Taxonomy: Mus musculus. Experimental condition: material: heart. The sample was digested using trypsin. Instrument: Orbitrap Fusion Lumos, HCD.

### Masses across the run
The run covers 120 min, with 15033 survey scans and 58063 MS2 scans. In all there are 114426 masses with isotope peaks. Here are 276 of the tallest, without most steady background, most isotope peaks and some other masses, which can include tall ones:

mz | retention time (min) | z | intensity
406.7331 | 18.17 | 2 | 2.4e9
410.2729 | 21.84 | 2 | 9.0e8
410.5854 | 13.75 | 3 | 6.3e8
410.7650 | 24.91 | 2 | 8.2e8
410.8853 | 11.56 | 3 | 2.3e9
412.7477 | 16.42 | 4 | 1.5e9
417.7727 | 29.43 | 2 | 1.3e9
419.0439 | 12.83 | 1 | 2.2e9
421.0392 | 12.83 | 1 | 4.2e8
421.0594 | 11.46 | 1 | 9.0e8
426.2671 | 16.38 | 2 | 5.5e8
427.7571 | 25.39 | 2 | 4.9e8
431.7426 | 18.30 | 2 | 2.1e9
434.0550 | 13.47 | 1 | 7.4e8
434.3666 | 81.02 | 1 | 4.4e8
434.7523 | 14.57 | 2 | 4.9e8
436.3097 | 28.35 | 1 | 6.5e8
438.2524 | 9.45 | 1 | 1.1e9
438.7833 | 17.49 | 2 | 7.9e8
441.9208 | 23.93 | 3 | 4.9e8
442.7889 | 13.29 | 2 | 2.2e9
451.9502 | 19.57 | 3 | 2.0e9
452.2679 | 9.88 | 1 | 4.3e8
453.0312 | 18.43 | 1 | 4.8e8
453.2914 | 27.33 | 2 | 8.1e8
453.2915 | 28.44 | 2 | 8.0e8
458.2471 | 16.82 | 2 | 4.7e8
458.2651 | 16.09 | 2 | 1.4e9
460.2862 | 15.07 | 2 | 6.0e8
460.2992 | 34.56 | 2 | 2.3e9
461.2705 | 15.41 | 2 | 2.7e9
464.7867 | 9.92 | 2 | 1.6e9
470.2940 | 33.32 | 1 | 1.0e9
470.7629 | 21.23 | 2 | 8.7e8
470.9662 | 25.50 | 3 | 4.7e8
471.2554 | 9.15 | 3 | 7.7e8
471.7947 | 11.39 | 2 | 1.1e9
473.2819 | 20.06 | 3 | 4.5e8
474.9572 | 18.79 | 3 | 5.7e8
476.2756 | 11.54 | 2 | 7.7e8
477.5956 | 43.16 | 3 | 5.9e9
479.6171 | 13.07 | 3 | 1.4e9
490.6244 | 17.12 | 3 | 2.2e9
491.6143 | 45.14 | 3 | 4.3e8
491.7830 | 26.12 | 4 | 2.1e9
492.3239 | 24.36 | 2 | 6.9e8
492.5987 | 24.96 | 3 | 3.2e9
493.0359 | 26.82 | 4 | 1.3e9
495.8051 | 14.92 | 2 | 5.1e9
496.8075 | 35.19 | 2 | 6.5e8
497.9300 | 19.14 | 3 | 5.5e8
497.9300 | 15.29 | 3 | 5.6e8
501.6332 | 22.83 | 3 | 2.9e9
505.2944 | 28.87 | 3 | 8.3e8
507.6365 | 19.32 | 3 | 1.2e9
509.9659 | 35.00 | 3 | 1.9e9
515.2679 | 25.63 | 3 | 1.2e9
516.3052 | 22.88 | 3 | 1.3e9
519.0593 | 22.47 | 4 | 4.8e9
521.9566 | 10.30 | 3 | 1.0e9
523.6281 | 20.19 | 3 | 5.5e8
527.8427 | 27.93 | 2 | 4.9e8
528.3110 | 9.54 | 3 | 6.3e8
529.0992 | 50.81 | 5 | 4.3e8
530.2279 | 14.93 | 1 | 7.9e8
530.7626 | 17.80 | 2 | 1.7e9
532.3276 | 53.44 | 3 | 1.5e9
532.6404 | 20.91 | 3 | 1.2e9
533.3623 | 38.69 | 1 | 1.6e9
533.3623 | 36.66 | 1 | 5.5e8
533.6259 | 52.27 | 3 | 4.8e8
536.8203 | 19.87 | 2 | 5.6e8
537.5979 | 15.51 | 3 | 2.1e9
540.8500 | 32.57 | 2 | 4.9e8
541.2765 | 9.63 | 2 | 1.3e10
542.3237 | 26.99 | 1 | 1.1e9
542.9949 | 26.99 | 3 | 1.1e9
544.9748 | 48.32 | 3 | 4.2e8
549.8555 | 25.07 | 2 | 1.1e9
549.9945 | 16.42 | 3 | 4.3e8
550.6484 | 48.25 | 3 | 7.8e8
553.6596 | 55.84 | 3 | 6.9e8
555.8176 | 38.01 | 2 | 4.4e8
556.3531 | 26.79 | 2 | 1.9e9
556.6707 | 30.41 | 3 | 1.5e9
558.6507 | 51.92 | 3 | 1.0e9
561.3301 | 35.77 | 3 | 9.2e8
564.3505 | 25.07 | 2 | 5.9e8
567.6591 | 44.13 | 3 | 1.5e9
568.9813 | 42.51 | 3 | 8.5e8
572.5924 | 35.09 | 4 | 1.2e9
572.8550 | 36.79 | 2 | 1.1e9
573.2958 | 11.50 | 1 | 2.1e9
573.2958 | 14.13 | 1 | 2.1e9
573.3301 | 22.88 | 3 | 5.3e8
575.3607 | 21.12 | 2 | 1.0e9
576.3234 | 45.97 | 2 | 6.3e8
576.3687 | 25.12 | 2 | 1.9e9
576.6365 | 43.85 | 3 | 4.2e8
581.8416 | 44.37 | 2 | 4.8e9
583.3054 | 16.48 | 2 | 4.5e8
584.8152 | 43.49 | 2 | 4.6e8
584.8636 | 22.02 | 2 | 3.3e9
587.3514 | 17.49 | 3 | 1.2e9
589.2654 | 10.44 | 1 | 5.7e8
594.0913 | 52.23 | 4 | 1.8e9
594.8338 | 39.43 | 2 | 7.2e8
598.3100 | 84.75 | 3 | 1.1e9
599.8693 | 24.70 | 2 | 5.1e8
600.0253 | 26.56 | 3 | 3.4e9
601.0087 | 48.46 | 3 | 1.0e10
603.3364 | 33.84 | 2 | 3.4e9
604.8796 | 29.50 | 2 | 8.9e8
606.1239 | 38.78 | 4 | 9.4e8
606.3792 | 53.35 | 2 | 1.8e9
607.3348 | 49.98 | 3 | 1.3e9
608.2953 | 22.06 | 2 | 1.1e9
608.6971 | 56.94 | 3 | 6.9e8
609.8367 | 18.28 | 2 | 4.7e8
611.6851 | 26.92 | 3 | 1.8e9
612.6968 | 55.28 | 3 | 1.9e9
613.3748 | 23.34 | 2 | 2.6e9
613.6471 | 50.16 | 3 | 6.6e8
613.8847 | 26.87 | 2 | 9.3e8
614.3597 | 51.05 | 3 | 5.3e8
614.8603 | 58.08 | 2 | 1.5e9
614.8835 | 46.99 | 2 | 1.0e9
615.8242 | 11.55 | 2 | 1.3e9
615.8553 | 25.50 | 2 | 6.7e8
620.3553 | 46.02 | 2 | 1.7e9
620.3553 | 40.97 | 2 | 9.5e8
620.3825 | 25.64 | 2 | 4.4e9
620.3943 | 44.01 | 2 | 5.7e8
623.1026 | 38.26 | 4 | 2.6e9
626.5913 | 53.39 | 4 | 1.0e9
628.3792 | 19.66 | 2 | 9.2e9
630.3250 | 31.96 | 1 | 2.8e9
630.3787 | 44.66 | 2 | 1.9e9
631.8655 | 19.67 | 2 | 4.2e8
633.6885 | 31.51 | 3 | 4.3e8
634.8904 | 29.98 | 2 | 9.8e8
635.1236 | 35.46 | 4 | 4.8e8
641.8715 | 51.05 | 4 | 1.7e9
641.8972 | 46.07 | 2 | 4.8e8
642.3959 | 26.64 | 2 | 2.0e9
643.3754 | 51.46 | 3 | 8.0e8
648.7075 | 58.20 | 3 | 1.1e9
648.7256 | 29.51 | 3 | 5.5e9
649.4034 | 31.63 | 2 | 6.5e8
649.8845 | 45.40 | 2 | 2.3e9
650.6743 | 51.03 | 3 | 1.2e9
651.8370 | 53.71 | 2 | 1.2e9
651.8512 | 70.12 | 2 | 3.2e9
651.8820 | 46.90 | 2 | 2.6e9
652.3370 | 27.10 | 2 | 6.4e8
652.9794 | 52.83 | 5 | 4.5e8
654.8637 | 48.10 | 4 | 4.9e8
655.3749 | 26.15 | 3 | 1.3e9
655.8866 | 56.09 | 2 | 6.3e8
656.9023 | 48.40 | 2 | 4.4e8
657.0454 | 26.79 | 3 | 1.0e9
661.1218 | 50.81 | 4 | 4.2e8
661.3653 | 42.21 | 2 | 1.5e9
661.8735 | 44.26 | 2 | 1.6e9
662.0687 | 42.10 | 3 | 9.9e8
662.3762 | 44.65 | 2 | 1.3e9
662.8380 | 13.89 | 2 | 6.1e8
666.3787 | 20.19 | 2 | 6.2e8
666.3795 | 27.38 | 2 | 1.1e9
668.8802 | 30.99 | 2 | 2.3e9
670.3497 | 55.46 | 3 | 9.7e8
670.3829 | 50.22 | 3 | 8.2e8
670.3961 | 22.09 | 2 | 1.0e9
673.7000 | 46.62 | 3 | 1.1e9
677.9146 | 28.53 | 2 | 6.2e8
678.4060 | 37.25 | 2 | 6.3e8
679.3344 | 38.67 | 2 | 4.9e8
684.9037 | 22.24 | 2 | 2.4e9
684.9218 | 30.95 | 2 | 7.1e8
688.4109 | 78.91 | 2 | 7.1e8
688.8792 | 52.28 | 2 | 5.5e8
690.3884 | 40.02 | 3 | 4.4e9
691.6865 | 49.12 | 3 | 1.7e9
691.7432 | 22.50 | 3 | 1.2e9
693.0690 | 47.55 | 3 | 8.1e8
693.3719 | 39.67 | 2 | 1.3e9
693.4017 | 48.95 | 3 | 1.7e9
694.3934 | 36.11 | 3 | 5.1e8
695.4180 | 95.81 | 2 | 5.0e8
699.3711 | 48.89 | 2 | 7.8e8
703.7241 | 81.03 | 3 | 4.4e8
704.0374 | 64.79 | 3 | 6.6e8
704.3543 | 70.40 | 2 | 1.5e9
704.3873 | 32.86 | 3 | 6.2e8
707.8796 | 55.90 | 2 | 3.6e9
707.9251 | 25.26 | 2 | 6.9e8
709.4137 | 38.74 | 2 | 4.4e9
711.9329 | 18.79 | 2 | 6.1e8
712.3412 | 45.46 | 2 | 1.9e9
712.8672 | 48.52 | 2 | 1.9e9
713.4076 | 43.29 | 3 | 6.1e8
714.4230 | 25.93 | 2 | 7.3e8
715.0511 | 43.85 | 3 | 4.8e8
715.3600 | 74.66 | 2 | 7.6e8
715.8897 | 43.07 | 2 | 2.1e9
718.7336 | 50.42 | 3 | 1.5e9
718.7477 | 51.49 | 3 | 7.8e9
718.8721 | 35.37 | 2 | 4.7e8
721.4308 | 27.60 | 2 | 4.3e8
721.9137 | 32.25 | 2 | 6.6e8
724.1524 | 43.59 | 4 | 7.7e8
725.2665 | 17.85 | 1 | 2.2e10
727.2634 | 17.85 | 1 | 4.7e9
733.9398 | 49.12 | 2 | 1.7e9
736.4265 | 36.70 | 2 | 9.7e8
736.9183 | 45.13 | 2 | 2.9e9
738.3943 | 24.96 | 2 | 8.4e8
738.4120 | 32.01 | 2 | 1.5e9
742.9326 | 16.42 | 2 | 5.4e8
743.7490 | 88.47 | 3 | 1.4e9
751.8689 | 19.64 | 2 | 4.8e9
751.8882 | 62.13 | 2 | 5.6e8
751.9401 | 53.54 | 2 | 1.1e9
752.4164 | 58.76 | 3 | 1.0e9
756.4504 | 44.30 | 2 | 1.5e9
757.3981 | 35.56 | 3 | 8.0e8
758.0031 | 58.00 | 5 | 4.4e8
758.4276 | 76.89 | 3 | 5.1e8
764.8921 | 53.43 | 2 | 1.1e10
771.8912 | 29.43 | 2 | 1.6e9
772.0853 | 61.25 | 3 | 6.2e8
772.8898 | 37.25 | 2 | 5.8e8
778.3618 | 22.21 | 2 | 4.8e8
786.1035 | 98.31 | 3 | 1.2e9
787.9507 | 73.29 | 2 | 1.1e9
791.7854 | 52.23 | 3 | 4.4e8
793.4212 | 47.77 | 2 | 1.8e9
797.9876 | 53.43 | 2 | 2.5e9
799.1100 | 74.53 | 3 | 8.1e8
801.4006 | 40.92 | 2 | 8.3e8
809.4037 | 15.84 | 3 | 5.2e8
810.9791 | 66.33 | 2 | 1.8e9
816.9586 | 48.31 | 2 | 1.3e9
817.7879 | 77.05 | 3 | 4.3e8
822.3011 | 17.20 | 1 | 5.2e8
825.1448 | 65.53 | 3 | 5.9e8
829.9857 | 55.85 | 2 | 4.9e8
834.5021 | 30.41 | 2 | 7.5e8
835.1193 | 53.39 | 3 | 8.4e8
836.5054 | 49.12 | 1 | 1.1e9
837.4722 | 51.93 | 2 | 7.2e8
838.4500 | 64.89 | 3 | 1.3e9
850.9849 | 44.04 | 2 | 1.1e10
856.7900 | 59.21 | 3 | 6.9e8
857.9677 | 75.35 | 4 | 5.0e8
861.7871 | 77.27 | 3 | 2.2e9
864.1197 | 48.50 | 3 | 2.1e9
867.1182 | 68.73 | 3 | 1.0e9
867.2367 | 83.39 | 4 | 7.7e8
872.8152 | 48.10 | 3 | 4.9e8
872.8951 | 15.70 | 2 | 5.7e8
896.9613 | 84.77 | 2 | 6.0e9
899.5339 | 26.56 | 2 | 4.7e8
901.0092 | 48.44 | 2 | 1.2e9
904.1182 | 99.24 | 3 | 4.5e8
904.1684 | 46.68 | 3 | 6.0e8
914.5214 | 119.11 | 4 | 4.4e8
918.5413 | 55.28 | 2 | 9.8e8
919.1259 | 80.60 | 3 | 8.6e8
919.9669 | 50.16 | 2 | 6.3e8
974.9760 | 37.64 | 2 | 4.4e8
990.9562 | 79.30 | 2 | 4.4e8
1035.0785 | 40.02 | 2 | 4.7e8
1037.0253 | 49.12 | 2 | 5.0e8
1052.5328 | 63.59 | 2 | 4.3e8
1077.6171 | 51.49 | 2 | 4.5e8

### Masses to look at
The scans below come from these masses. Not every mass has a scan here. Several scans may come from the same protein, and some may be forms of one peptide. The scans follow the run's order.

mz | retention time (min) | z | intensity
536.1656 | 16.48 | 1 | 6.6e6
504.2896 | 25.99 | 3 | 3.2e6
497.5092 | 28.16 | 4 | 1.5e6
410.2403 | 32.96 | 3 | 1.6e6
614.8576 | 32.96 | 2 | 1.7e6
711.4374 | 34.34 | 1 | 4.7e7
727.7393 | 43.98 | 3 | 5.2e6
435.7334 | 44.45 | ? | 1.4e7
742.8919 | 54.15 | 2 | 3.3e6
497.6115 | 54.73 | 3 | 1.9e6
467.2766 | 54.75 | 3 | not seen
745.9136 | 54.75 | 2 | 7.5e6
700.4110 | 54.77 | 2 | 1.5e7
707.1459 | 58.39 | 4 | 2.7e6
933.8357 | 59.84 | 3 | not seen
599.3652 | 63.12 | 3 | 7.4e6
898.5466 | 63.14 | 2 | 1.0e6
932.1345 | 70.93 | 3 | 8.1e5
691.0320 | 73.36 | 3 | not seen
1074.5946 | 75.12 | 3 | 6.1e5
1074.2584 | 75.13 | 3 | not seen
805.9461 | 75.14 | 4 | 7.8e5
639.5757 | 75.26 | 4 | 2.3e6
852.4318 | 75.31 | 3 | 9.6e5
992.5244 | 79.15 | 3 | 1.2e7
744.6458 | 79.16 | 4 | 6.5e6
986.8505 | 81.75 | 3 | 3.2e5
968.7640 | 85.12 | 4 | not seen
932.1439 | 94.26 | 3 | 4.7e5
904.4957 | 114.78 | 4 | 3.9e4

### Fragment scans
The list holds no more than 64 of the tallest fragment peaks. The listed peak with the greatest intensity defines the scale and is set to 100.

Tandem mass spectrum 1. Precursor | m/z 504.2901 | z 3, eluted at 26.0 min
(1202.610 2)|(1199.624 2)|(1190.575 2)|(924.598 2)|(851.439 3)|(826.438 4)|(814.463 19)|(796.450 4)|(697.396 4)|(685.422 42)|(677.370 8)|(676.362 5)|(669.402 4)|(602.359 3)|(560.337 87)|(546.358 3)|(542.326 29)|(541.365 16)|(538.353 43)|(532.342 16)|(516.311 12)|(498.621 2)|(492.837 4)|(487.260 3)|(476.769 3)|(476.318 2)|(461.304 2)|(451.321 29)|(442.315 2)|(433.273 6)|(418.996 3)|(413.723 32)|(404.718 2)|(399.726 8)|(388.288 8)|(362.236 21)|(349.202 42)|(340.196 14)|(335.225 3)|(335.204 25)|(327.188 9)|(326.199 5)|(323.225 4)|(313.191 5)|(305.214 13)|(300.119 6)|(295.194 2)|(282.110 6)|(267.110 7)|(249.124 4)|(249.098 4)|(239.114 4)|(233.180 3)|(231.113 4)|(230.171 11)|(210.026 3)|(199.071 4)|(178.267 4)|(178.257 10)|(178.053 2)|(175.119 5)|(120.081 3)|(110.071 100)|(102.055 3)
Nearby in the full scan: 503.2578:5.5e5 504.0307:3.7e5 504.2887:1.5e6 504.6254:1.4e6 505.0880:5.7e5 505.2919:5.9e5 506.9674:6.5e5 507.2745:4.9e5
Potential peptides: {"(tmtpro)-GPTHEFSK(tmtpro)": 0.99}
Protein: Murinoglobulin-1 (Mug1, P28665) (or a close relative)
Peak identities:
110.071  Imm-H
560.337  b3
538.353  y2
349.202  b4 2+
685.422  y3
413.723  b5 2+
451.321  y1
542.326  b3-H2O
362.236  b1
814.463  y4
532.342  a3
340.196  b4-H2O 2+
305.214  cleaved tag
267.110  HE internal
239.114  TH internal
697.396  b4
826.438  b5
669.402  a4
796.450  y4-H2O
249.098  HE-H2O internal
487.260  b6 2+
120.081  Imm-F
102.055  Imm-E
404.718  b5-H2O 2+

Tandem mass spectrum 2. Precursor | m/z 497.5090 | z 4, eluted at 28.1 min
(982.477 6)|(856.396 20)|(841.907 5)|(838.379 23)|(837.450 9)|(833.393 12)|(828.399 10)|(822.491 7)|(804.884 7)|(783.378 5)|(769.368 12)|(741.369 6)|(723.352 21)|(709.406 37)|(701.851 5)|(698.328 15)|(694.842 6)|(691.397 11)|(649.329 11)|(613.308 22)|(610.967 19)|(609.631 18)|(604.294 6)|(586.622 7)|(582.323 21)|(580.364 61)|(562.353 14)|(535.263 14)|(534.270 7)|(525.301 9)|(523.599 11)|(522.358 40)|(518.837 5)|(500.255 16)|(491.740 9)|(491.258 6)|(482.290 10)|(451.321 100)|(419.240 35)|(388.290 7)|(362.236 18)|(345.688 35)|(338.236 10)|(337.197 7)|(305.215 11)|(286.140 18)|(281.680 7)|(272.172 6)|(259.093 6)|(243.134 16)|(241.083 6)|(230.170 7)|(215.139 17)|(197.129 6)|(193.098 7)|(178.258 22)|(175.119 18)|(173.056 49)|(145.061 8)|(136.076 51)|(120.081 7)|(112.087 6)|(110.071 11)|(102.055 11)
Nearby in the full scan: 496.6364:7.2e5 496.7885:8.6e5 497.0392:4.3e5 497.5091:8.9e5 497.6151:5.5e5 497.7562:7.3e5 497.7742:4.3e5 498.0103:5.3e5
Potential peptides: {"(tmtpro)-GYGYSRPPDRDFPR": 0.99}
Protein: Serine hydrolase BPHL (Bphl, Q8R164)
Peak identities:
136.076  Imm-Y
419.240  y3
345.688  y5 2+
613.308  y10-NH3 2+
582.323  b3
723.352  y12-NH3 2+
362.236  b1
175.119  y1
500.255  y8 2+
649.329  b9 2+
523.599  b11 3+
305.215  cleaved tag
491.740  y8-NH3 2+
525.301  b2
804.884  y13-NH3 2+
534.270  y4
120.081  Imm-F
982.477  y8-NH3
112.087  Imm-R-NH3
272.172  y2
694.842  y11-NH3 2+

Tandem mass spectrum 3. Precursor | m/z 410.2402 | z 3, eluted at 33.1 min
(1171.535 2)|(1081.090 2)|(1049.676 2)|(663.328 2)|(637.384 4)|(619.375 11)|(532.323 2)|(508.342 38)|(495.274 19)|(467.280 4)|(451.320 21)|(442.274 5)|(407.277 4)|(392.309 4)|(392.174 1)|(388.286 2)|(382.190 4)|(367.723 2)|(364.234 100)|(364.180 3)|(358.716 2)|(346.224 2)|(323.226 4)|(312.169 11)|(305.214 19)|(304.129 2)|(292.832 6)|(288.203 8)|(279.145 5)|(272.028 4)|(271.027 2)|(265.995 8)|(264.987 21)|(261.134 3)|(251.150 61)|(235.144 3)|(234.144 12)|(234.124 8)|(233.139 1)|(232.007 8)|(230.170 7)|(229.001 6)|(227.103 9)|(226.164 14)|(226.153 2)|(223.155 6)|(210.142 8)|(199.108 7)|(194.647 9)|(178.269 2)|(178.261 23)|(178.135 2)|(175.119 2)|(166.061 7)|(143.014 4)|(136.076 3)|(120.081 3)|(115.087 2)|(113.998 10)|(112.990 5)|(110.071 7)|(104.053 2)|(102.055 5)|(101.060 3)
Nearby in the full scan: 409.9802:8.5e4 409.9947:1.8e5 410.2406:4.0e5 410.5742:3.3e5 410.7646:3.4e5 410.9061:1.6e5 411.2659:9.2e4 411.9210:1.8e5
Potential peptides: {"LHLMPEGK(tmtpro)": 0.99}
Protein: Serine hydrolase BPHL (Bphl, Q8R164)
Peak identities:
364.234  b3
251.150  b2
508.342  y2
451.320  y1
305.214  cleaved tag
495.274  b4
226.164  y1 2+
619.375  y3-H2O
227.103  PE internal
110.071  Imm-H
199.108  PE-CO internal
223.155  a2
102.055  Imm-E
637.384  y3
467.280  a4
382.190  HLM internal
346.224  b3-H2O
104.053  Imm-M
367.723  y4 2+
358.716  y4-H2O 2+
233.139  b2-H2O

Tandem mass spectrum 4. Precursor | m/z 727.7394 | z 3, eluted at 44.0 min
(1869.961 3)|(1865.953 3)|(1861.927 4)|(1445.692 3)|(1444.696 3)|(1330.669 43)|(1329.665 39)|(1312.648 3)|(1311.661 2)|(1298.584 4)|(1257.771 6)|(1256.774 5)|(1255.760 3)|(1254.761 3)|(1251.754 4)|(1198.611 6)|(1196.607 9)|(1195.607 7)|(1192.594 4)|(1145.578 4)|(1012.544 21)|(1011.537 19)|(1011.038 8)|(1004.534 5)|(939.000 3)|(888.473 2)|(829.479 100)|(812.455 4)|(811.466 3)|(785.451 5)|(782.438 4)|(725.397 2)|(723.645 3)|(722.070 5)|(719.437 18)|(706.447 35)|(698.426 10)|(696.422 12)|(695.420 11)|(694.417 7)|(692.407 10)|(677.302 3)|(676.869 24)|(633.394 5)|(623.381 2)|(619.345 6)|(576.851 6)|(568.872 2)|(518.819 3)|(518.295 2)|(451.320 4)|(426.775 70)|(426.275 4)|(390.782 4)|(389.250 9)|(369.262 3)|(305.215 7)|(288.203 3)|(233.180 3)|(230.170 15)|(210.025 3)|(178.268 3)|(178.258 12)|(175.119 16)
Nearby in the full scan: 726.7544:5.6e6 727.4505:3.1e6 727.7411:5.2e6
Potential peptides: {"(tmtpro)-K(tmtpro)DPSSNDPLTETIR": 0.99}
Protein: Murinoglobulin-1 (Mug1, P28665)
Peak identities:
829.479  y7
426.775  b2 2+
1330.669  y12 isotope
1329.665  y12
676.869  b7 2+
175.119  y1
389.250  y3
305.215  cleaved tag
619.345  y5
722.070  prec-NH3 3+
1145.578  y10
812.455  y7-NH3
1445.692  y13 isotope
1312.648  y12-NH3
518.819  b4 2+
288.203  y2
1444.696  y13
939.000  b12-NH3 2+
369.262  b1 2+
811.466  y7-H2O
518.295  y4
888.473  b11-NH3 2+
1311.661  y12-H2O
725.397  b8 2+

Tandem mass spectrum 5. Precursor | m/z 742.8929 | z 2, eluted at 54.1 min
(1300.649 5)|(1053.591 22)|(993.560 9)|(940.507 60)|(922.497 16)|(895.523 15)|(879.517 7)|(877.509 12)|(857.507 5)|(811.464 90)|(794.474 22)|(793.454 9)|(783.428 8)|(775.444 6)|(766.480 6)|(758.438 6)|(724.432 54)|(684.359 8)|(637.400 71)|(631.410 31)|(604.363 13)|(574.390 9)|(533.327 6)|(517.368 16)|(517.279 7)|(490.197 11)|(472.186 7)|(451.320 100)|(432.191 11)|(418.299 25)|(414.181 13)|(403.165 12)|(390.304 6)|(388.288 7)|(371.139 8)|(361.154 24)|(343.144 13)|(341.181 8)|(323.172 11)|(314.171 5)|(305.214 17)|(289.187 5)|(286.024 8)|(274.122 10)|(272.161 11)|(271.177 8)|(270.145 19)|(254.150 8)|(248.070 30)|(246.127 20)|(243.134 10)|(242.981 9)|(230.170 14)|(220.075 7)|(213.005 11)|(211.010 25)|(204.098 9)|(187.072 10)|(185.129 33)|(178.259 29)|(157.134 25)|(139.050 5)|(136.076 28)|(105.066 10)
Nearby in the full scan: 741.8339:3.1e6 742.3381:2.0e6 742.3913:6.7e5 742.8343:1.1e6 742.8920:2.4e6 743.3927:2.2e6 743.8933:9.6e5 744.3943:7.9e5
Potential peptides: {"ALSC(cam)LESSWK(tmtpro)": 0.99}
Protein: Murinoglobulin-1 (Mug1, P28665) (or a close relative)
Peak identities:
451.320  y1
811.464  y4
637.400  y2
940.507  y5
724.432  y3
185.129  b2
248.070  SC(cam) internal
157.134  a2
361.154  LSC(cam) internal
1053.591  y6
246.127  C(cam)L-CO internal
305.214  cleaved tag
922.497  y5-H2O
414.181  b4-H2O
343.144  LSC(cam)-H2O internal
403.165  C(cam)LE internal
490.197  SC(cam)LE internal
272.161  b3
432.191  b4
274.122  C(cam)L internal
243.134  LE internal
793.454  y4-H2O
254.150  b3-H2O
220.075  SC(cam)-CO internal
1300.649  y8

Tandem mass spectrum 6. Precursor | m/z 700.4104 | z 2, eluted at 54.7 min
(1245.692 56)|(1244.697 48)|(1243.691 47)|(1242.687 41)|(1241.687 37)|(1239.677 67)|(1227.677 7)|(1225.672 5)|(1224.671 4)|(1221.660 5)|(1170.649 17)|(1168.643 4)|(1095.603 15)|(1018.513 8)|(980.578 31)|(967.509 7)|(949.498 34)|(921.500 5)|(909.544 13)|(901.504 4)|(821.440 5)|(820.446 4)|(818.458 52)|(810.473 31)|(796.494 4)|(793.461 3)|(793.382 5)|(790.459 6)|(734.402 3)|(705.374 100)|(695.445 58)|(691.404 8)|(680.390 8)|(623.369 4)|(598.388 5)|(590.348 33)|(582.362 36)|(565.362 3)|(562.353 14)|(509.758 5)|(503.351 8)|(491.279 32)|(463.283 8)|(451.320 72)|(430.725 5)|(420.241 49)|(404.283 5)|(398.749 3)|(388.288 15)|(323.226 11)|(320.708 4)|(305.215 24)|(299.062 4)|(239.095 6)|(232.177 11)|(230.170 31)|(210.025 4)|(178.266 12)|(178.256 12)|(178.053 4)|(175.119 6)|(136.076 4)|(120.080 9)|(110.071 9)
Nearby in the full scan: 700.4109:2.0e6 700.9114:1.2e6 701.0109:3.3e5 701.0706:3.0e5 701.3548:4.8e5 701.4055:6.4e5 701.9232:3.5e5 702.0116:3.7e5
Potential peptides: {"(tmtpro)-DAVDLMK(tmtpro)": 0.99}
Protein: Serine hydrolase BPHL (Bphl, Q8R164)
Peak identities:
705.374  b4
451.320  y1
695.445  y3
818.458  b5
420.241  b1
582.362  y2
949.498  b6
590.348  b3
491.279  b2
810.473  y4
980.578  y6
305.215  cleaved tag
562.353  a3
909.544  y5
463.283  a2
691.404  prec-H2O 2+
790.459  a5
921.500  a6

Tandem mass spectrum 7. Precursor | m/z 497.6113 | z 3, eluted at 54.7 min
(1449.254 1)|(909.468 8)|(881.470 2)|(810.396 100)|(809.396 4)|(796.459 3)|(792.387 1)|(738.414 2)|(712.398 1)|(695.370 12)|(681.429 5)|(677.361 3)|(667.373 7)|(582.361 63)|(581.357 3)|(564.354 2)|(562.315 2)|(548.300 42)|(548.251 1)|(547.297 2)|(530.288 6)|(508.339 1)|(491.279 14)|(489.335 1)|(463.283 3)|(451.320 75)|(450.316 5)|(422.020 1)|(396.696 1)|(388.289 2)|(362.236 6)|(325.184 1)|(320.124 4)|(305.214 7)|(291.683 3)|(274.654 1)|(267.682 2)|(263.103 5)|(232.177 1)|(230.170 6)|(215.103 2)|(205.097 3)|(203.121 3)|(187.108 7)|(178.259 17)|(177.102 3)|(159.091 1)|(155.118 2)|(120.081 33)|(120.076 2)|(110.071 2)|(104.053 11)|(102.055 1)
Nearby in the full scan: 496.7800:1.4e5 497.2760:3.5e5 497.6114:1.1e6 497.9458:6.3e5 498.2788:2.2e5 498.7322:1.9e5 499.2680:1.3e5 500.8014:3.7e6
Potential peptides: {"(tmtpro)-GEGFDVMK(tmtpro)": 0.99}
Protein: Developmentally-regulated GTP-binding protein 2 (Drg2, Q9QXB9)
Peak identities:
810.396  b5
451.320  y1
582.361  y2
548.300  b3
120.081  Imm-F
491.279  b2
695.370  b4
104.053  Imm-M
909.468  b6
187.108  DV-CO internal
305.214  cleaved tag
667.373  a4
530.288  b3-H2O
362.236  b1
681.429  y3
263.103  FD internal
320.124  GFD internal
463.283  a2
205.097  GF internal
677.361  b4-H2O
177.102  GF-CO internal
796.459  y4
291.683  y2 2+
881.470  a6
564.354  y2-H2O
215.103  DV internal
792.387  b5-H2O
102.055  Imm-E

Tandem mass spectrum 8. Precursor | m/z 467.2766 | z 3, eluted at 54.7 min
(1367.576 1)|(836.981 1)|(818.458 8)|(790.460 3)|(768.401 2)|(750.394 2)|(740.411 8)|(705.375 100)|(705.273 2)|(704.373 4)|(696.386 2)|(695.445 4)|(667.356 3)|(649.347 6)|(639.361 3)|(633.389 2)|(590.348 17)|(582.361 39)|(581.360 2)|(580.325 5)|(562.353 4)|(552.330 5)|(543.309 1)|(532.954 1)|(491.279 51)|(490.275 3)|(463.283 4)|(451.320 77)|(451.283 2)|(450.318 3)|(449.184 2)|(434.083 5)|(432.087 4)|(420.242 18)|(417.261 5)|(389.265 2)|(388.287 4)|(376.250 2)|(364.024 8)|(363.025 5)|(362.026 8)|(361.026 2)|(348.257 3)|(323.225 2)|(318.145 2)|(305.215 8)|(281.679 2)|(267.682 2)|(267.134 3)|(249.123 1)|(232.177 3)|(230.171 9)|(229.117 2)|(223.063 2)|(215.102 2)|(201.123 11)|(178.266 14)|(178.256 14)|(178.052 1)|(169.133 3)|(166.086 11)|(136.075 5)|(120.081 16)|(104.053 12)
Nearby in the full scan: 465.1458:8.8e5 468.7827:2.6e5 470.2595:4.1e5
Same neutral mass as scan 6, at another charge and at about the same time. Recurring here: scan 6's b1, b2, b3, b4, b5, y1, y2 and y3.
Potential peptides: {"(tmtpro)-DAVDLMK(tmtpro)": 0.98}
Protein: Serine hydrolase BPHL (Bphl, Q8R164)
Peak identities:
705.375  b4
451.320  y1
491.279  b2
582.361  y2
420.242  b1
590.348  b3
104.053  Imm-M
201.123  DL-CO internal
305.215  cleaved tag
818.458  b5
463.283  a2
562.353  a3
695.445  y3
790.460  a5
229.117  DL internal
215.102  VD internal

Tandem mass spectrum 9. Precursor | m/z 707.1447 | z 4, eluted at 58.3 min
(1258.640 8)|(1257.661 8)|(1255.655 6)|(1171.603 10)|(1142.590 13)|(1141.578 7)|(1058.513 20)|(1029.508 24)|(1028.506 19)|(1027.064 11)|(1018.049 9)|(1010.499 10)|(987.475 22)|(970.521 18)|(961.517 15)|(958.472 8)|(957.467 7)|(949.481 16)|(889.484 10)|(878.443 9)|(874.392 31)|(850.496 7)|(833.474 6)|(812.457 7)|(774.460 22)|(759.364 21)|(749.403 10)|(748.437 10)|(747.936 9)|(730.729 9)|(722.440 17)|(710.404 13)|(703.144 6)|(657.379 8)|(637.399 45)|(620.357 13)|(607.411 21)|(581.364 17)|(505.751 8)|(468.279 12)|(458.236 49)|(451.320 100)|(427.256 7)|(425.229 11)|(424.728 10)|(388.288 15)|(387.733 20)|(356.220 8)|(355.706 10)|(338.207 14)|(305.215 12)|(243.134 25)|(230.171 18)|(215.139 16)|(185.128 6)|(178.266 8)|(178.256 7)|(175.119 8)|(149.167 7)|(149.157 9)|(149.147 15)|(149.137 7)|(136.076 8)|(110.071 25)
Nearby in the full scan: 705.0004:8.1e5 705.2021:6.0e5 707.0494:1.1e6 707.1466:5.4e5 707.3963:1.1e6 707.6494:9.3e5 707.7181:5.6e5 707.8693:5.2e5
Potential peptides: {"(tmtpro)-SLDEEAIK(tmtpro)ENNSIHWK(tmtpro)": 0.99}
Protein: Murinoglobulin-1 (Mug1, P28665)
Peak identities:
451.320  y1
637.399  y2
110.071  Imm-H
774.460  y3
387.733  y3 2+
949.481  b6
620.357  b3
305.215  cleaved tag
748.437  b8 2+ isotope
749.403  b4
878.443  b5
747.936  b8 2+
1018.049  b13-NH3 2+
812.457  b9 2+

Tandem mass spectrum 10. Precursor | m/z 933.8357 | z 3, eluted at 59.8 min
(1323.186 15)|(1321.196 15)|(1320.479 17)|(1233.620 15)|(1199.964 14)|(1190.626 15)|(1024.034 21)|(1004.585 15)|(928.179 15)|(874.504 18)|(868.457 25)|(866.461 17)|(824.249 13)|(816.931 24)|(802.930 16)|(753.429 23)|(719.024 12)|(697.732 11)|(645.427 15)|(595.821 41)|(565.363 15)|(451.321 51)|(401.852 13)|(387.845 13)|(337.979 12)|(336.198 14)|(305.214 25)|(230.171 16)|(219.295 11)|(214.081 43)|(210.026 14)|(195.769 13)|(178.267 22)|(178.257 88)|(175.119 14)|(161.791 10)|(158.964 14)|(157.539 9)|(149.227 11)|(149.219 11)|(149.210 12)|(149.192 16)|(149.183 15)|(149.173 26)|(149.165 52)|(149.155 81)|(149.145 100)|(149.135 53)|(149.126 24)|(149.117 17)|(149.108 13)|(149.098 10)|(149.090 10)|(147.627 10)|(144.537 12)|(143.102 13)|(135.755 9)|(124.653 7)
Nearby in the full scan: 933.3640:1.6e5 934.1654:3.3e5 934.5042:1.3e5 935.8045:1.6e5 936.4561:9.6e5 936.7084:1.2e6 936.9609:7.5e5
Potential peptides: {"(tmtpro)-ETLSRPSDGLSNAVSLDGMNK(tmtpro)": 0.90}
Protein: Sestrin 1 (Sesn1, E9PXR3)
Peak identities:
451.321  y1
595.821  b8 2+
868.457  y5
305.214  cleaved tag
816.931  b13 2+
753.429  y4
1024.034  b17 2+
874.504  b5-NH3
866.461  b14 2+
1190.626  b8
565.363  y2

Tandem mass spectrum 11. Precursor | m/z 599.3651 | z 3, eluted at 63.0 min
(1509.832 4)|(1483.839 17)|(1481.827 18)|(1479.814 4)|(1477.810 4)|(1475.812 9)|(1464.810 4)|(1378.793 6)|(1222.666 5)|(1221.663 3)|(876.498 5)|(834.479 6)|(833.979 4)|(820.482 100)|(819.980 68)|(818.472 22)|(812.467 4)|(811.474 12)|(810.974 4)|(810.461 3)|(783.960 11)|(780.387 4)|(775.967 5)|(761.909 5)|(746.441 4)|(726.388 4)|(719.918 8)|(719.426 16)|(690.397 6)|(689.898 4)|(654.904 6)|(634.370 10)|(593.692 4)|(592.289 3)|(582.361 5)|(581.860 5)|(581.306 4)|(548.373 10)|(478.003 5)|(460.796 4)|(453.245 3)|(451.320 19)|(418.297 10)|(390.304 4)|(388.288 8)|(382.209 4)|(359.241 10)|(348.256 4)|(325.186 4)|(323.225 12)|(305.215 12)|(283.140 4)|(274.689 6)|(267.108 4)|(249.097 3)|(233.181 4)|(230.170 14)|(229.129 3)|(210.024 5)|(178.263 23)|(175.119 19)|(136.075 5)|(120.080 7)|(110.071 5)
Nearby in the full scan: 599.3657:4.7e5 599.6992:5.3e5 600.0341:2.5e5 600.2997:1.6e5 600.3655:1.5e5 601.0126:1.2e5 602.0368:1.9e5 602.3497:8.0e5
Potential peptides: {"(tmtpro)-ISEIEK(tmtpro)EIAR": 0.99}
Protein: Developmentally-regulated GTP-binding protein 2 (Drg2, Q9QXB9)
Peak identities:
175.119  y1
719.426  b7 2+
305.215  cleaved tag
634.370  b3
359.241  y3
418.297  b1
1378.793  y9
690.397  y9 2+ isotope
654.904  b6 2+
775.967  b8 2+
876.498  b5
582.361  y7 2+ isotope
581.860  y7 2+
593.692  prec-NH3 3+
390.304  a1
460.796  y5 2+
689.898  y9 2+
229.129  y2-NH3

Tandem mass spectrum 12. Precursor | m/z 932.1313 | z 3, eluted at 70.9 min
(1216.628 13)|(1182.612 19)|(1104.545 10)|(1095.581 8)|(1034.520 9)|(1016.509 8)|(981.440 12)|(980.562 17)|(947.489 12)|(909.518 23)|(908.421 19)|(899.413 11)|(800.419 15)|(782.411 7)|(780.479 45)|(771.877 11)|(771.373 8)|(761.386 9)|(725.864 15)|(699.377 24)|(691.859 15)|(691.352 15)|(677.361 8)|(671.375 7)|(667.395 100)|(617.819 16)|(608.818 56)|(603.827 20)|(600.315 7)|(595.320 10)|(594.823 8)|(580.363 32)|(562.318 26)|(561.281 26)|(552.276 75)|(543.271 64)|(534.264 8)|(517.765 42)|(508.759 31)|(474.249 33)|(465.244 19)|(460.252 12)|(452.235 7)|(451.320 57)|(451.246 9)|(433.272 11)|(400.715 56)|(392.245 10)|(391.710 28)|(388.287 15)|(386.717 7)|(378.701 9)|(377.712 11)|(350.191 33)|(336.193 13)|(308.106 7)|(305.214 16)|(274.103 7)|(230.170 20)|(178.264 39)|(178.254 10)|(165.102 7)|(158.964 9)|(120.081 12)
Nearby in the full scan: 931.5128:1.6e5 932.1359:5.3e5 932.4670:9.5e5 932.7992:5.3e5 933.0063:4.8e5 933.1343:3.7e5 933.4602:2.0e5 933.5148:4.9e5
Potential peptides: {"(tmtpro)-QEHTFSSLFC(cam)ASDAEISEK(tmtpro)": 0.99}
Protein: Murinoglobulin-1 (Mug1, P28665)
Peak identities:
667.395  y3
552.276  b7-H2O 2+
451.320  y1
608.818  b8-H2O 2+
400.715  b4 2+
780.479  y4
517.765  b6 2+
474.249  b5 2+
350.191  b3 2+
580.363  y2
508.759  b6-H2O 2+
391.710  b4-H2O 2+
561.281  b7 2+
562.318  b2
699.377  b3
909.518  y5
465.244  b5-H2O 2+
1182.612  y8
980.562  y6
305.214  cleaved tag
617.819  b8 2+
691.859  b9 2+ isotope
800.419  b4
691.352  b9 2+
1216.628  b8-H2O
120.081  Imm-F
947.489  b5
433.272  b1
771.877  y11-H2O 2+
899.413  b13-NH3 2+
1034.520  b6
771.373  b10 2+
1095.581  y7
1016.509  b6-H2O
308.106  FC(cam) internal
274.103  ASD internal
671.375  a3
782.411  b4-H2O

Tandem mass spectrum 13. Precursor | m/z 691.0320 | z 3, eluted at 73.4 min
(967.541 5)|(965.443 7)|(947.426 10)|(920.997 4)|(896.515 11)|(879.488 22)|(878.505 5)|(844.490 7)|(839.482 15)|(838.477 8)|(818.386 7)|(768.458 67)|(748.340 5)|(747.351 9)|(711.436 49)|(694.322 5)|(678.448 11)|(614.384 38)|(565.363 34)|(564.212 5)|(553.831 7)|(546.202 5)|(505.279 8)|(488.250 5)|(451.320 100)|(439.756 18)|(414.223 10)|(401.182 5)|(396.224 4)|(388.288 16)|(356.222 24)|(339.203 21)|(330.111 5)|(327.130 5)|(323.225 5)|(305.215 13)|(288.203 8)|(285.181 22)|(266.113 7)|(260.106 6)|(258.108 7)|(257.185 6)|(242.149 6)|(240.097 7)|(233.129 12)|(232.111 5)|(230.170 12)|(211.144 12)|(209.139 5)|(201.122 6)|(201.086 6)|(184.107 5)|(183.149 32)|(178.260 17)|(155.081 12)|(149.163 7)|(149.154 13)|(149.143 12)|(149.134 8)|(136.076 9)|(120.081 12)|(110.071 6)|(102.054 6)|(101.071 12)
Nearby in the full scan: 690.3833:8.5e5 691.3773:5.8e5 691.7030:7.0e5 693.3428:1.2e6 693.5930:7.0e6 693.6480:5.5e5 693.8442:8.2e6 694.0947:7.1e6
Potential peptides: {"QMSFSLAAEPIQGPYK(tmtpro)": 0.99}
Protein: Murinoglobulin-1 (Mug1, P28665) (or a close relative)
Peak identities:
451.320  y1
768.458  y4
711.436  y3
614.384  y2
183.149  PI-CO internal
356.222  y3 2+
879.488  y5-NH3
339.203  PIQ internal
305.215  cleaved tag
120.081  Imm-F
101.071  a1
155.081  GP internal
211.144  PI internal
896.515  y5
947.426  b9-H2O
747.351  b7-H2O
136.076  Imm-Y
818.386  b8-H2O
965.443  b9
553.831  y7 2+
102.054  Imm-E
201.122  SL internal
260.106  b2
242.149  IQ internal
201.086  AE internal
232.111  a2
564.212  b5-NH3
330.111  b3-NH3
694.322  b6
748.340  b7-NH3
396.224  PIQG internal

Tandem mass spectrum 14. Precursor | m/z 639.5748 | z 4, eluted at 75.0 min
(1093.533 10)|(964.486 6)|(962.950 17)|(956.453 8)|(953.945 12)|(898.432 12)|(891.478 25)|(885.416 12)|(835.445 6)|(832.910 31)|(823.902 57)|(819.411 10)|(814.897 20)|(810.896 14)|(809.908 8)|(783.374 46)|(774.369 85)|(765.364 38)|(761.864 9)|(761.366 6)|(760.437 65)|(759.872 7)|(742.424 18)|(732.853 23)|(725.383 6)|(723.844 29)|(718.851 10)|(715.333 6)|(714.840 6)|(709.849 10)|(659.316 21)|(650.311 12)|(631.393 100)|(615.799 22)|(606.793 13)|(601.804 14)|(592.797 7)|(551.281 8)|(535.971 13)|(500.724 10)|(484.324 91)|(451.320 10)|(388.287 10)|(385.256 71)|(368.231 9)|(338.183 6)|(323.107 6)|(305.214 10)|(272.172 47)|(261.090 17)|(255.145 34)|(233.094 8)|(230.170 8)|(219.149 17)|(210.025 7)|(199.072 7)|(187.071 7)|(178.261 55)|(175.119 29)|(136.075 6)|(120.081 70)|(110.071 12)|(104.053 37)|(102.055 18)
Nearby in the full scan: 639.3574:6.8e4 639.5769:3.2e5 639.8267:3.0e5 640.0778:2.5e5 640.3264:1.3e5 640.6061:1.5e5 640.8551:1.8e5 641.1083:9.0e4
Potential peptides: {"ESGEK(tmtpro)EEHSFTVMEFVLPR": 0.99}
Protein: Murinoglobulin-1 (Mug1, P28665)
Peak identities:
631.393  y5
484.324  y4
774.369  b11-H2O 2+
385.256  y3
120.081  Imm-F
760.437  y6
823.902  b12-H2O 2+
272.172  y2
783.374  b11 2+
104.053  Imm-M
255.145  y2-NH3
832.910  b12 2+
175.119  y1
723.844  b10-H2O 2+
891.478  y7
732.853  b10 2+
615.799  b8 2+
659.316  b9 2+
742.424  y6-H2O
102.055  a1
962.950  b14 2+
261.090  ME internal
606.793  b8-H2O 2+
650.311  b9-H2O 2+
898.432  b13 2+
953.945  b14-H2O 2+
110.071  Imm-H
1093.533  b7
305.214  cleaved tag
368.231  y3-NH3
233.094  ME-CO internal
187.071  GE internal
199.072  b2-H2O
964.486  b6
835.445  b5

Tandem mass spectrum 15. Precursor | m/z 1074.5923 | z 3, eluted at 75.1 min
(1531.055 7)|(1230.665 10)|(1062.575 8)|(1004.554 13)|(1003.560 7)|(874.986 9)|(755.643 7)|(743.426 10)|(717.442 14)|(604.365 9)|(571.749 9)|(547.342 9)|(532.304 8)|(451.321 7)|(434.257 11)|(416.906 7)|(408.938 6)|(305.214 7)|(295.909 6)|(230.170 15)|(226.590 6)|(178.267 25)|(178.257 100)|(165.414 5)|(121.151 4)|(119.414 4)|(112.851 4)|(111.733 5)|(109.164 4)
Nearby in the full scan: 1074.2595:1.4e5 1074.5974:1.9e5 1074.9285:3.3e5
Potential peptides: {"(tmtpro)-ELGLPSGK(tmtpro)NDEIEPAAFTYEK(tmtpro) isolated at M+1": 0.90}
Protein: 1-phosphatidylinositol 4,5-bisphosphate phosphodiesterase (Plcb4, Q91UZ1)
Peak identities:
717.442  b4
434.257  b1
743.426  y3
1230.665  y8
547.342  b2
604.365  b3
874.986  b11 2+
1062.575  y6
451.321  y1
305.214  cleaved tag

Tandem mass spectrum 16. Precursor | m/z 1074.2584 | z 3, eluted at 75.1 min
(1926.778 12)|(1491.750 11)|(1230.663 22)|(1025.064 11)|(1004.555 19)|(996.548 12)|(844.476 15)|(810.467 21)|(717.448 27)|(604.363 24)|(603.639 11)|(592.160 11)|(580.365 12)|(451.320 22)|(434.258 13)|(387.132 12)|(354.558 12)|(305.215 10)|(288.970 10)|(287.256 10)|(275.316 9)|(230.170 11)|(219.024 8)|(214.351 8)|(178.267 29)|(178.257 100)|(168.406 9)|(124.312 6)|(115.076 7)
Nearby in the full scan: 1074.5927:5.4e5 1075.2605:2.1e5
Potential peptides: {"(tmtpro)-ELGLPSGK(tmtpro)NDEIEPAAFTYEK(tmtpro)": 0.90}
Protein: 1-phosphatidylinositol 4,5-bisphosphate phosphodiesterase (Plcb4, Q91UZ1)
Peak identities:
717.448  b4
604.363  b3
1230.663  y8
451.320  y1
810.467  b10 2+
844.476  y4
434.258  b1
580.365  y2
305.215  cleaved tag

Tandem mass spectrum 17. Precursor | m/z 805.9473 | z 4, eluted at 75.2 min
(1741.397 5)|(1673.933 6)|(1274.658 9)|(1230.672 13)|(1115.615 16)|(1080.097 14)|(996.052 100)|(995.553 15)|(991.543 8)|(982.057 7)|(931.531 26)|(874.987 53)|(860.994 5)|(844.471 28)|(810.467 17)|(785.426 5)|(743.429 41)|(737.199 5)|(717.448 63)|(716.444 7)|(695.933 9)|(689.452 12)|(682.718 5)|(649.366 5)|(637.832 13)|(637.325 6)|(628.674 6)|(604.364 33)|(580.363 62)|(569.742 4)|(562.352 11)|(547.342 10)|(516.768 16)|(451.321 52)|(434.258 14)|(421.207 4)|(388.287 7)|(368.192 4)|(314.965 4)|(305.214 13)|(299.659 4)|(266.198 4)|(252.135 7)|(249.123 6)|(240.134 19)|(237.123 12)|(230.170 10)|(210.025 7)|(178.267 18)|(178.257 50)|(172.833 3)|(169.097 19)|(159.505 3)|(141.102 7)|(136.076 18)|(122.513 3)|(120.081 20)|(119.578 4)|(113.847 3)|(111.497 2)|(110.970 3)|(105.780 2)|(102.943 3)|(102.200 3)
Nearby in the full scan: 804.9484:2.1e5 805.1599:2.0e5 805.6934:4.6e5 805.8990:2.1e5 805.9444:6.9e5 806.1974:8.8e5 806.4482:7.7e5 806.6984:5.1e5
Same neutral mass as scan 16, at another charge and at about the same time. Shared peaks include that scan's b1, b3, b4, b10 2+, y1, y2, y4 and y8.
Potential peptides: {"(tmtpro)-ELGLPSGK(tmtpro)NDEIEPAAFTYEK(tmtpro)": 0.99}
Protein: 1-phosphatidylinositol 4,5-bisphosphate phosphodiesterase (Plcb4, Q91UZ1)
Peak identities:
996.052  b13 2+
717.448  b4
580.363  y2
874.987  b11 2+
451.321  y1
743.429  y3
604.364  b3
844.471  y4
931.531  b12 2+
120.081  Imm-F
169.097  PA internal
240.134  PAA internal
136.076  Imm-Y
810.467  b10 2+
1115.615  b16 2+
434.258  b1
1080.097  b15 2+
1230.672  y8
305.214  cleaved tag
689.452  a4
562.352  y2-H2O
547.342  b2
695.933  b8 2+
991.543  y5
141.102  PA-CO internal
249.123  FT internal

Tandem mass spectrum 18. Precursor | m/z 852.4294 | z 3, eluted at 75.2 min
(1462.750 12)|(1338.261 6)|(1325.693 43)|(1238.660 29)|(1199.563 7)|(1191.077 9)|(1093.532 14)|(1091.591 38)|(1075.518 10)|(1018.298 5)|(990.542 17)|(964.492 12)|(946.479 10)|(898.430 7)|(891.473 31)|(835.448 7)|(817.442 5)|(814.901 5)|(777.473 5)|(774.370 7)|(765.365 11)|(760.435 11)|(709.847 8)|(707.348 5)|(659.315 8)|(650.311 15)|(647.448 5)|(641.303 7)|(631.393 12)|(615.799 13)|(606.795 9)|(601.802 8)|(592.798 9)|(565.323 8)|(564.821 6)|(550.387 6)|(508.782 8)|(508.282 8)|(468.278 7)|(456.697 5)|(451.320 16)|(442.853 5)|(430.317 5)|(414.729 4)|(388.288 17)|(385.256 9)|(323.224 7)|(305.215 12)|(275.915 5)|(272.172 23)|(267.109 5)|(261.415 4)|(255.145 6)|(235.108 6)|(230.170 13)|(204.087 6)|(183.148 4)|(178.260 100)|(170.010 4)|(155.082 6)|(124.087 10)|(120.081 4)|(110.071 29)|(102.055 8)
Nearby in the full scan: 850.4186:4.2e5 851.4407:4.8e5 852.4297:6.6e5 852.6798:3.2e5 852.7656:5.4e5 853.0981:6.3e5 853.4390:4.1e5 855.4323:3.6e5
The same neutral mass as scan 14, at another charge and at about the same time. Shared peaks include that scan's b8 2+, b9 2+, b13 2+, y2, y3, y5, y6 and y7.
Potential peptides: {"ESGEK(tmtpro)EEHSFTVMEFVLPR": 0.99}
Protein: Murinoglobulin-1 (Mug1, P28665)
Peak identities:
1325.693  y11
1091.591  y9
891.473  y7
1238.660  y10
110.071  Imm-H
272.172  y2
990.542  y8
650.311  b9-H2O 2+
1093.532  b7
615.799  b8 2+
305.215  cleaved tag
631.393  y5
1462.750  y12
964.492  b6
760.435  y6
1075.518  b7-H2O
946.479  b6-H2O
606.795  b8-H2O 2+
385.256  y3
1191.077  b18 2+
659.315  b9 2+
102.055  a1
774.370  b11-H2O 2+
835.448  b5
898.430  b13 2+
255.145  y2-NH3
235.108  SF internal
267.109  EH internal
817.442  b5-H2O
120.081  Imm-F

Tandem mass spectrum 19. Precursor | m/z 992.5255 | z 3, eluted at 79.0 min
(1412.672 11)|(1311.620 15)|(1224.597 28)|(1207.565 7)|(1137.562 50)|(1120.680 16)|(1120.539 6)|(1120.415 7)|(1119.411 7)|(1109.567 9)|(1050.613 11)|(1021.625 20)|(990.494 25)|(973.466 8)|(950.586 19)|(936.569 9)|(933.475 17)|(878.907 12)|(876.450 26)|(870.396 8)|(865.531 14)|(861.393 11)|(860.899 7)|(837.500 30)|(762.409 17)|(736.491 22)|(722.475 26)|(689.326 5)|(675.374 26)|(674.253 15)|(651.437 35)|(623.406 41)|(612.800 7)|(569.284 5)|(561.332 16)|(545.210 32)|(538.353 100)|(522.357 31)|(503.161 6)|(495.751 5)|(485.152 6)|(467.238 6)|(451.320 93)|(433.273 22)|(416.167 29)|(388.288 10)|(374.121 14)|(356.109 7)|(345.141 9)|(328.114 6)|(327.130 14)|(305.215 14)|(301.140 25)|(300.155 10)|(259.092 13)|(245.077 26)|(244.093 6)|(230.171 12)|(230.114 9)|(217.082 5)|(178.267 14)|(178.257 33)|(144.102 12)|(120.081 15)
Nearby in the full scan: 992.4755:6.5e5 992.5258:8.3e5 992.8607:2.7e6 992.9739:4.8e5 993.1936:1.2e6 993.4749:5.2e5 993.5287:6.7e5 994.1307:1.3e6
Potential peptides: {"(tmtpro)-QQNSNGGFSSTQDTVVALDALSK(tmtpro)": 0.99}
Protein: Murinoglobulin-1 (Mug1, P28665) (or a close relative)
Peak identities:
538.353  y2
451.320  y1
1137.562  b8
651.437  y3
837.500  y5
1224.597  b9
876.450  b5
675.374  b3
722.475  y4
990.494  b7
433.273  b1
1021.625  y7
950.586  y6
933.475  b6
762.409  b4
561.332  b2
1311.620  b10
120.081  Imm-F
305.215  cleaved tag
327.130  TQD-H2O internal
1412.672  b11
300.155  ALD internal
230.114  TQ internal
1109.567  a8
345.141  TQD internal
973.466  b7-NH3
1207.565  b9-NH3
244.093  QD internal
1120.539  b8-NH3
217.082  DT internal

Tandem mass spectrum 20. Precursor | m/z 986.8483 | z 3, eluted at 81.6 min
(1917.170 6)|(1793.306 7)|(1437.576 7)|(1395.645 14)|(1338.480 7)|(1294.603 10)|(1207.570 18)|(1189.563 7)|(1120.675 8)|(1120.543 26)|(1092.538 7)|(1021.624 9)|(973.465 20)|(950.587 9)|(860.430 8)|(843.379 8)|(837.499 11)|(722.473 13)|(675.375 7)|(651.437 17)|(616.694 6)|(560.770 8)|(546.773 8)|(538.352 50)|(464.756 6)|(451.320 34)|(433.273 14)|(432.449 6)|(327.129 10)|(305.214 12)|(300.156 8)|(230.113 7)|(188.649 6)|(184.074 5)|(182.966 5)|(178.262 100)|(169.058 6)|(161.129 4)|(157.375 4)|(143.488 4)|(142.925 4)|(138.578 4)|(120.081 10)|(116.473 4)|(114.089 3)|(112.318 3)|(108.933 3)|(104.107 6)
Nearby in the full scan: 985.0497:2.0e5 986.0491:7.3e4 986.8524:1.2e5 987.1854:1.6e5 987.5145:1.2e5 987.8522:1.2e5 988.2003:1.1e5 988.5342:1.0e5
Against scan 19, the neutral mass is about 17.03 Da lighter. Recurring here: scan 19's b3, y1, y2, y3, y4, y5, y6 and y7. Shifted by that mass: scan 19's b7 to 973.465, b8 to 1120.543, b9 to 1207.570, b10 to 1294.603, b11 to 1395.645.
Potential peptides: {"(tmtpro)-QQNSN(-nh3)GGFSSTQDTVVALDALSK(tmtpro)": 0.65, "something unlisted": 0.35}
Protein: Murinoglobulin-1 (Mug1, P28665) (or a close relative), if the peptide is right
Peak identities:
538.352  y2
451.320  y1
1120.543  b8
973.465  b7
1207.570  b9
651.437  y3
1395.645  b11
433.273  b1
722.473  y4
305.214  cleaved tag
837.499  y5
120.081  Imm-F
1294.603  b10
1021.624  y7
950.587  y6
300.156  ALD internal
1189.563  b9-H2O
1092.538  a8
675.375  b3
230.113  TQ internal

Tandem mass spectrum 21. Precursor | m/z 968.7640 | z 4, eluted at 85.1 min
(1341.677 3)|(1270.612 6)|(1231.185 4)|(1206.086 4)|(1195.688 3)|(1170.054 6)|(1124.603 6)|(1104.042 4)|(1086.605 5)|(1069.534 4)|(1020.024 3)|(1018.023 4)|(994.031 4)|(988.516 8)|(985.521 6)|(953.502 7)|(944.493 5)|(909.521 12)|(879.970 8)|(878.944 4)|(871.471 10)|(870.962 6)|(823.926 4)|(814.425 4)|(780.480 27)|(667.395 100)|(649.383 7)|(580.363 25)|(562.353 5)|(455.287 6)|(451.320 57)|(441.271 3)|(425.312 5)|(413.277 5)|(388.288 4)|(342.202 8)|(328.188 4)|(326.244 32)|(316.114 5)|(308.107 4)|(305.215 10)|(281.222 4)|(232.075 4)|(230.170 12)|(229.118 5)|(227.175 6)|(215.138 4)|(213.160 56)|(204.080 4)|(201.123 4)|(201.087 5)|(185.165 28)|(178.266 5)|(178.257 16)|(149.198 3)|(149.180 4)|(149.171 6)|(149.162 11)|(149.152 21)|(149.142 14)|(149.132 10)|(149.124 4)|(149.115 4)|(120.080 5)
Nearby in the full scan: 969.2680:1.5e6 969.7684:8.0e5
Relative to scan 12, the neutral mass is about 1077.65 Da heavier. Recurring here: scan 12's y1, y2, y3, y4 and y5.
Potential peptides: {"VLIVEPEGIK(tmtpro)QEHTFSSLFC(cam)ASDAEISEK(tmtpro)": 0.90}
Protein: Murinoglobulin-1 (Mug1, P28665)
Peak identities:
667.395  y3
451.320  y1
213.160  b2
326.244  b3
185.165  a2
780.480  y4
580.363  y2
909.521  y5
305.215  cleaved tag
988.516  b24 3+
342.202  IVE internal
649.383  y3-H2O
455.287  LIVE internal
227.175  LI internal
120.080  Imm-F
562.353  y2-H2O
201.087  AE internal
316.114  DAE internal
425.312  b4
229.118  VE internal
201.123  SL internal
308.107  FC(cam) internal
204.080  C(cam)A-CO internal
232.075  C(cam)A internal

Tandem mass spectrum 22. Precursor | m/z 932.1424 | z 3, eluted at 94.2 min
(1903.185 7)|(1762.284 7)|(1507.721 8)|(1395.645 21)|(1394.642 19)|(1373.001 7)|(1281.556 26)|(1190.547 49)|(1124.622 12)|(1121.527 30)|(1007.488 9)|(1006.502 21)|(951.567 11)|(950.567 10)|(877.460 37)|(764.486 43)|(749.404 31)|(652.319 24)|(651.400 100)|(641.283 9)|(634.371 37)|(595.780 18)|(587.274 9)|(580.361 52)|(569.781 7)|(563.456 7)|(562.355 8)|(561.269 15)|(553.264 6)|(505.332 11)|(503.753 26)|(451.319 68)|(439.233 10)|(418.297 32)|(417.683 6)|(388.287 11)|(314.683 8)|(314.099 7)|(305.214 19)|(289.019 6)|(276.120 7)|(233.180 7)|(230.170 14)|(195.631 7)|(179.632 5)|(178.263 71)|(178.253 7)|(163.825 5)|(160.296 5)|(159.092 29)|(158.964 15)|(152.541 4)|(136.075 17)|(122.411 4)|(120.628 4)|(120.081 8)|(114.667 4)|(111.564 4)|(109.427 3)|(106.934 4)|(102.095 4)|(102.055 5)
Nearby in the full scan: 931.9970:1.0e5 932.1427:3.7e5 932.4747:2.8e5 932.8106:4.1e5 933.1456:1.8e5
Potential peptides: {"(tmtpro)-LSEDQEDC(cam)ILYSSWLAEK(tmtpro)": 0.99}
Protein: Murinoglobulin-1 (Mug1, P28665)
Peak identities:
651.400  y3
451.319  y1
580.361  y2
764.486  y4
877.460  b5
634.371  b3
418.297  b1
749.404  b4
1121.527  b7
159.092  Imm-W
1281.556  b8
1006.502  b6
1395.645  b9 isotope
1394.642  b9
305.214  cleaved tag
136.075  Imm-Y
1124.622  y7
951.567  y5 isotope
505.332  b2
950.567  y5
1507.721  b10
562.355  y2-H2O
102.055  Imm-E

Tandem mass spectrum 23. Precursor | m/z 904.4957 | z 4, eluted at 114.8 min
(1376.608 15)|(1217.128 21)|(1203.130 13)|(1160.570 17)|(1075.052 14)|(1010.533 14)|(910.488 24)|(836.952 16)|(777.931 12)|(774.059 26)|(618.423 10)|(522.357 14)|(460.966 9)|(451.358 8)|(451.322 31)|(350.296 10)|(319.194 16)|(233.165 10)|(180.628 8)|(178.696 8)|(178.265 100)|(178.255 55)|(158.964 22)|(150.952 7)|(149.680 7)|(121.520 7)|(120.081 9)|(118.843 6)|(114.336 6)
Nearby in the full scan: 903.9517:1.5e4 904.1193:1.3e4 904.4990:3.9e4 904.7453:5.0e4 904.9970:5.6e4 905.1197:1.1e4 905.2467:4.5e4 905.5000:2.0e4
Potential peptides: {"(tmtpro)-DVTYEEAK(tmtpro)QFAEENGLLFLEASAK(tmtpro)": 0.90}
Protein: Ras-related protein Rab-14 (Rab14, Q91V41)
Peak identities:
451.322  y1
910.488  b10 2+
1217.128  b16 2+
1160.570  b15 2+
836.952  b9 2+
522.357  y2
1075.052  b13 2+
1010.533  b12 2+
120.081  Imm-F

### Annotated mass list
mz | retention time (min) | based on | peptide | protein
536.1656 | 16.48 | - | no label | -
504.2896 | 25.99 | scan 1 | (tmtpro)-GPTHEFSK(tmtpro) | Mug1 (or a close relative)
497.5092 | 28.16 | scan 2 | (tmtpro)-GYGYSRPPDRDFPR | Bphl
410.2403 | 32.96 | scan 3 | LHLMPEGK(tmtpro) | Bphl
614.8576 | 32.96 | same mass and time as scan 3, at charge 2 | LHLMPEGK(tmtpro) | Bphl
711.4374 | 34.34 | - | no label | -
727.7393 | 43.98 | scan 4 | (tmtpro)-K(tmtpro)DPSSNDPLTETIR | Mug1
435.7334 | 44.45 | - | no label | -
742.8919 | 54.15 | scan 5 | ALSC(cam)LESSWK(tmtpro) | Mug1 (or a close relative)
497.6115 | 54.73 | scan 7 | (tmtpro)-GEGFDVMK(tmtpro) | Drg2
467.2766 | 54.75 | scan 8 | (tmtpro)-DAVDLMK(tmtpro) | Bphl
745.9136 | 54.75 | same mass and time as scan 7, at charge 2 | (tmtpro)-GEGFDVMK(tmtpro) | Drg2
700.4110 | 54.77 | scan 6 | (tmtpro)-DAVDLMK(tmtpro) | Bphl
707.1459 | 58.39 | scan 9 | (tmtpro)-SLDEEAIK(tmtpro)ENNSIHWK(tmtpro) | Mug1
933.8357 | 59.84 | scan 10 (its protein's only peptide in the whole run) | (tmtpro)-ETLSRPSDGLSNAVSLDGMNK(tmtpro) | Sesn1 (rests on one peptide)
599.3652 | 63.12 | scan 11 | (tmtpro)-ISEIEK(tmtpro)EIAR | Drg2
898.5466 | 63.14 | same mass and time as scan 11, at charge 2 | (tmtpro)-ISEIEK(tmtpro)EIAR | Drg2
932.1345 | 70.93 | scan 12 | (tmtpro)-QEHTFSSLFC(cam)ASDAEISEK(tmtpro) | Mug1
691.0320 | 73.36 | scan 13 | QMSFSLAAEPIQGPYK(tmtpro) | Mug1 (or a close relative)
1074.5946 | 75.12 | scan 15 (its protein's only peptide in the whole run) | (tmtpro)-ELGLPSGK(tmtpro)NDEIEPAAFTYEK(tmtpro) isolated at M+1 | Plcb4 (rests on one peptide)
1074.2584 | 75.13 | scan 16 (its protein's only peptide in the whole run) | (tmtpro)-ELGLPSGK(tmtpro)NDEIEPAAFTYEK(tmtpro) | Plcb4 (rests on one peptide)
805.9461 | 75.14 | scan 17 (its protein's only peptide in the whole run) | (tmtpro)-ELGLPSGK(tmtpro)NDEIEPAAFTYEK(tmtpro) | Plcb4 (rests on one peptide)
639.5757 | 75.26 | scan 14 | ESGEK(tmtpro)EEHSFTVMEFVLPR | Mug1
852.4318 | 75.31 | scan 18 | ESGEK(tmtpro)EEHSFTVMEFVLPR | Mug1
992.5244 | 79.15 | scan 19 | (tmtpro)-QQNSNGGFSSTQDTVVALDALSK(tmtpro) | Mug1 (or a close relative)
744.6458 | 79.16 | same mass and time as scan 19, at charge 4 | (tmtpro)-QQNSNGGFSSTQDTVVALDALSK(tmtpro) | Mug1 (or a close relative)
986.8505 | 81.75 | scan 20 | (tmtpro)-QQNSN(-nh3)GGFSSTQDTVVALDALSK(tmtpro) (uncertain) | Mug1 (or a close relative), if the peptide is right
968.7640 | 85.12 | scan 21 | VLIVEPEGIK(tmtpro)QEHTFSSLFC(cam)ASDAEISEK(tmtpro) | Mug1
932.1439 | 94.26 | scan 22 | (tmtpro)-LSEDQEDC(cam)ILYSSWLAEK(tmtpro) | Mug1
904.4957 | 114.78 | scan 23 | (tmtpro)-DVTYEEAK(tmtpro)QFAEENGLLFLEASAK(tmtpro) | Rab14

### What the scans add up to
- Scans 1, 4, 5, 9, 12, 13, 14, 18, 19, 21 and 22: 10 peptides of Murinoglobulin-1 (Mug1, P28665). These scans cover residues 109-116, 189-204, 210-228, 627-644, 721-734, 904-932, 1126-1135, 1171-1186 and 1243-1265 of its 1476 residues. 4 of the peptides could also come from a close relative. Scan 20 may belong here too.
- Scans 2, 3, 6 and 8: 3 peptides of Serine hydrolase BPHL (Bphl, Q8R164). These scans cover residues 98-111, 120-126 and 264-271 of its 291 residues.
- Scans 7 and 11: 2 peptides of Developmentally-regulated GTP-binding protein 2 (Drg2, Q9QXB9). These scans cover residues 7-16 and 52-59 of its 364 residues.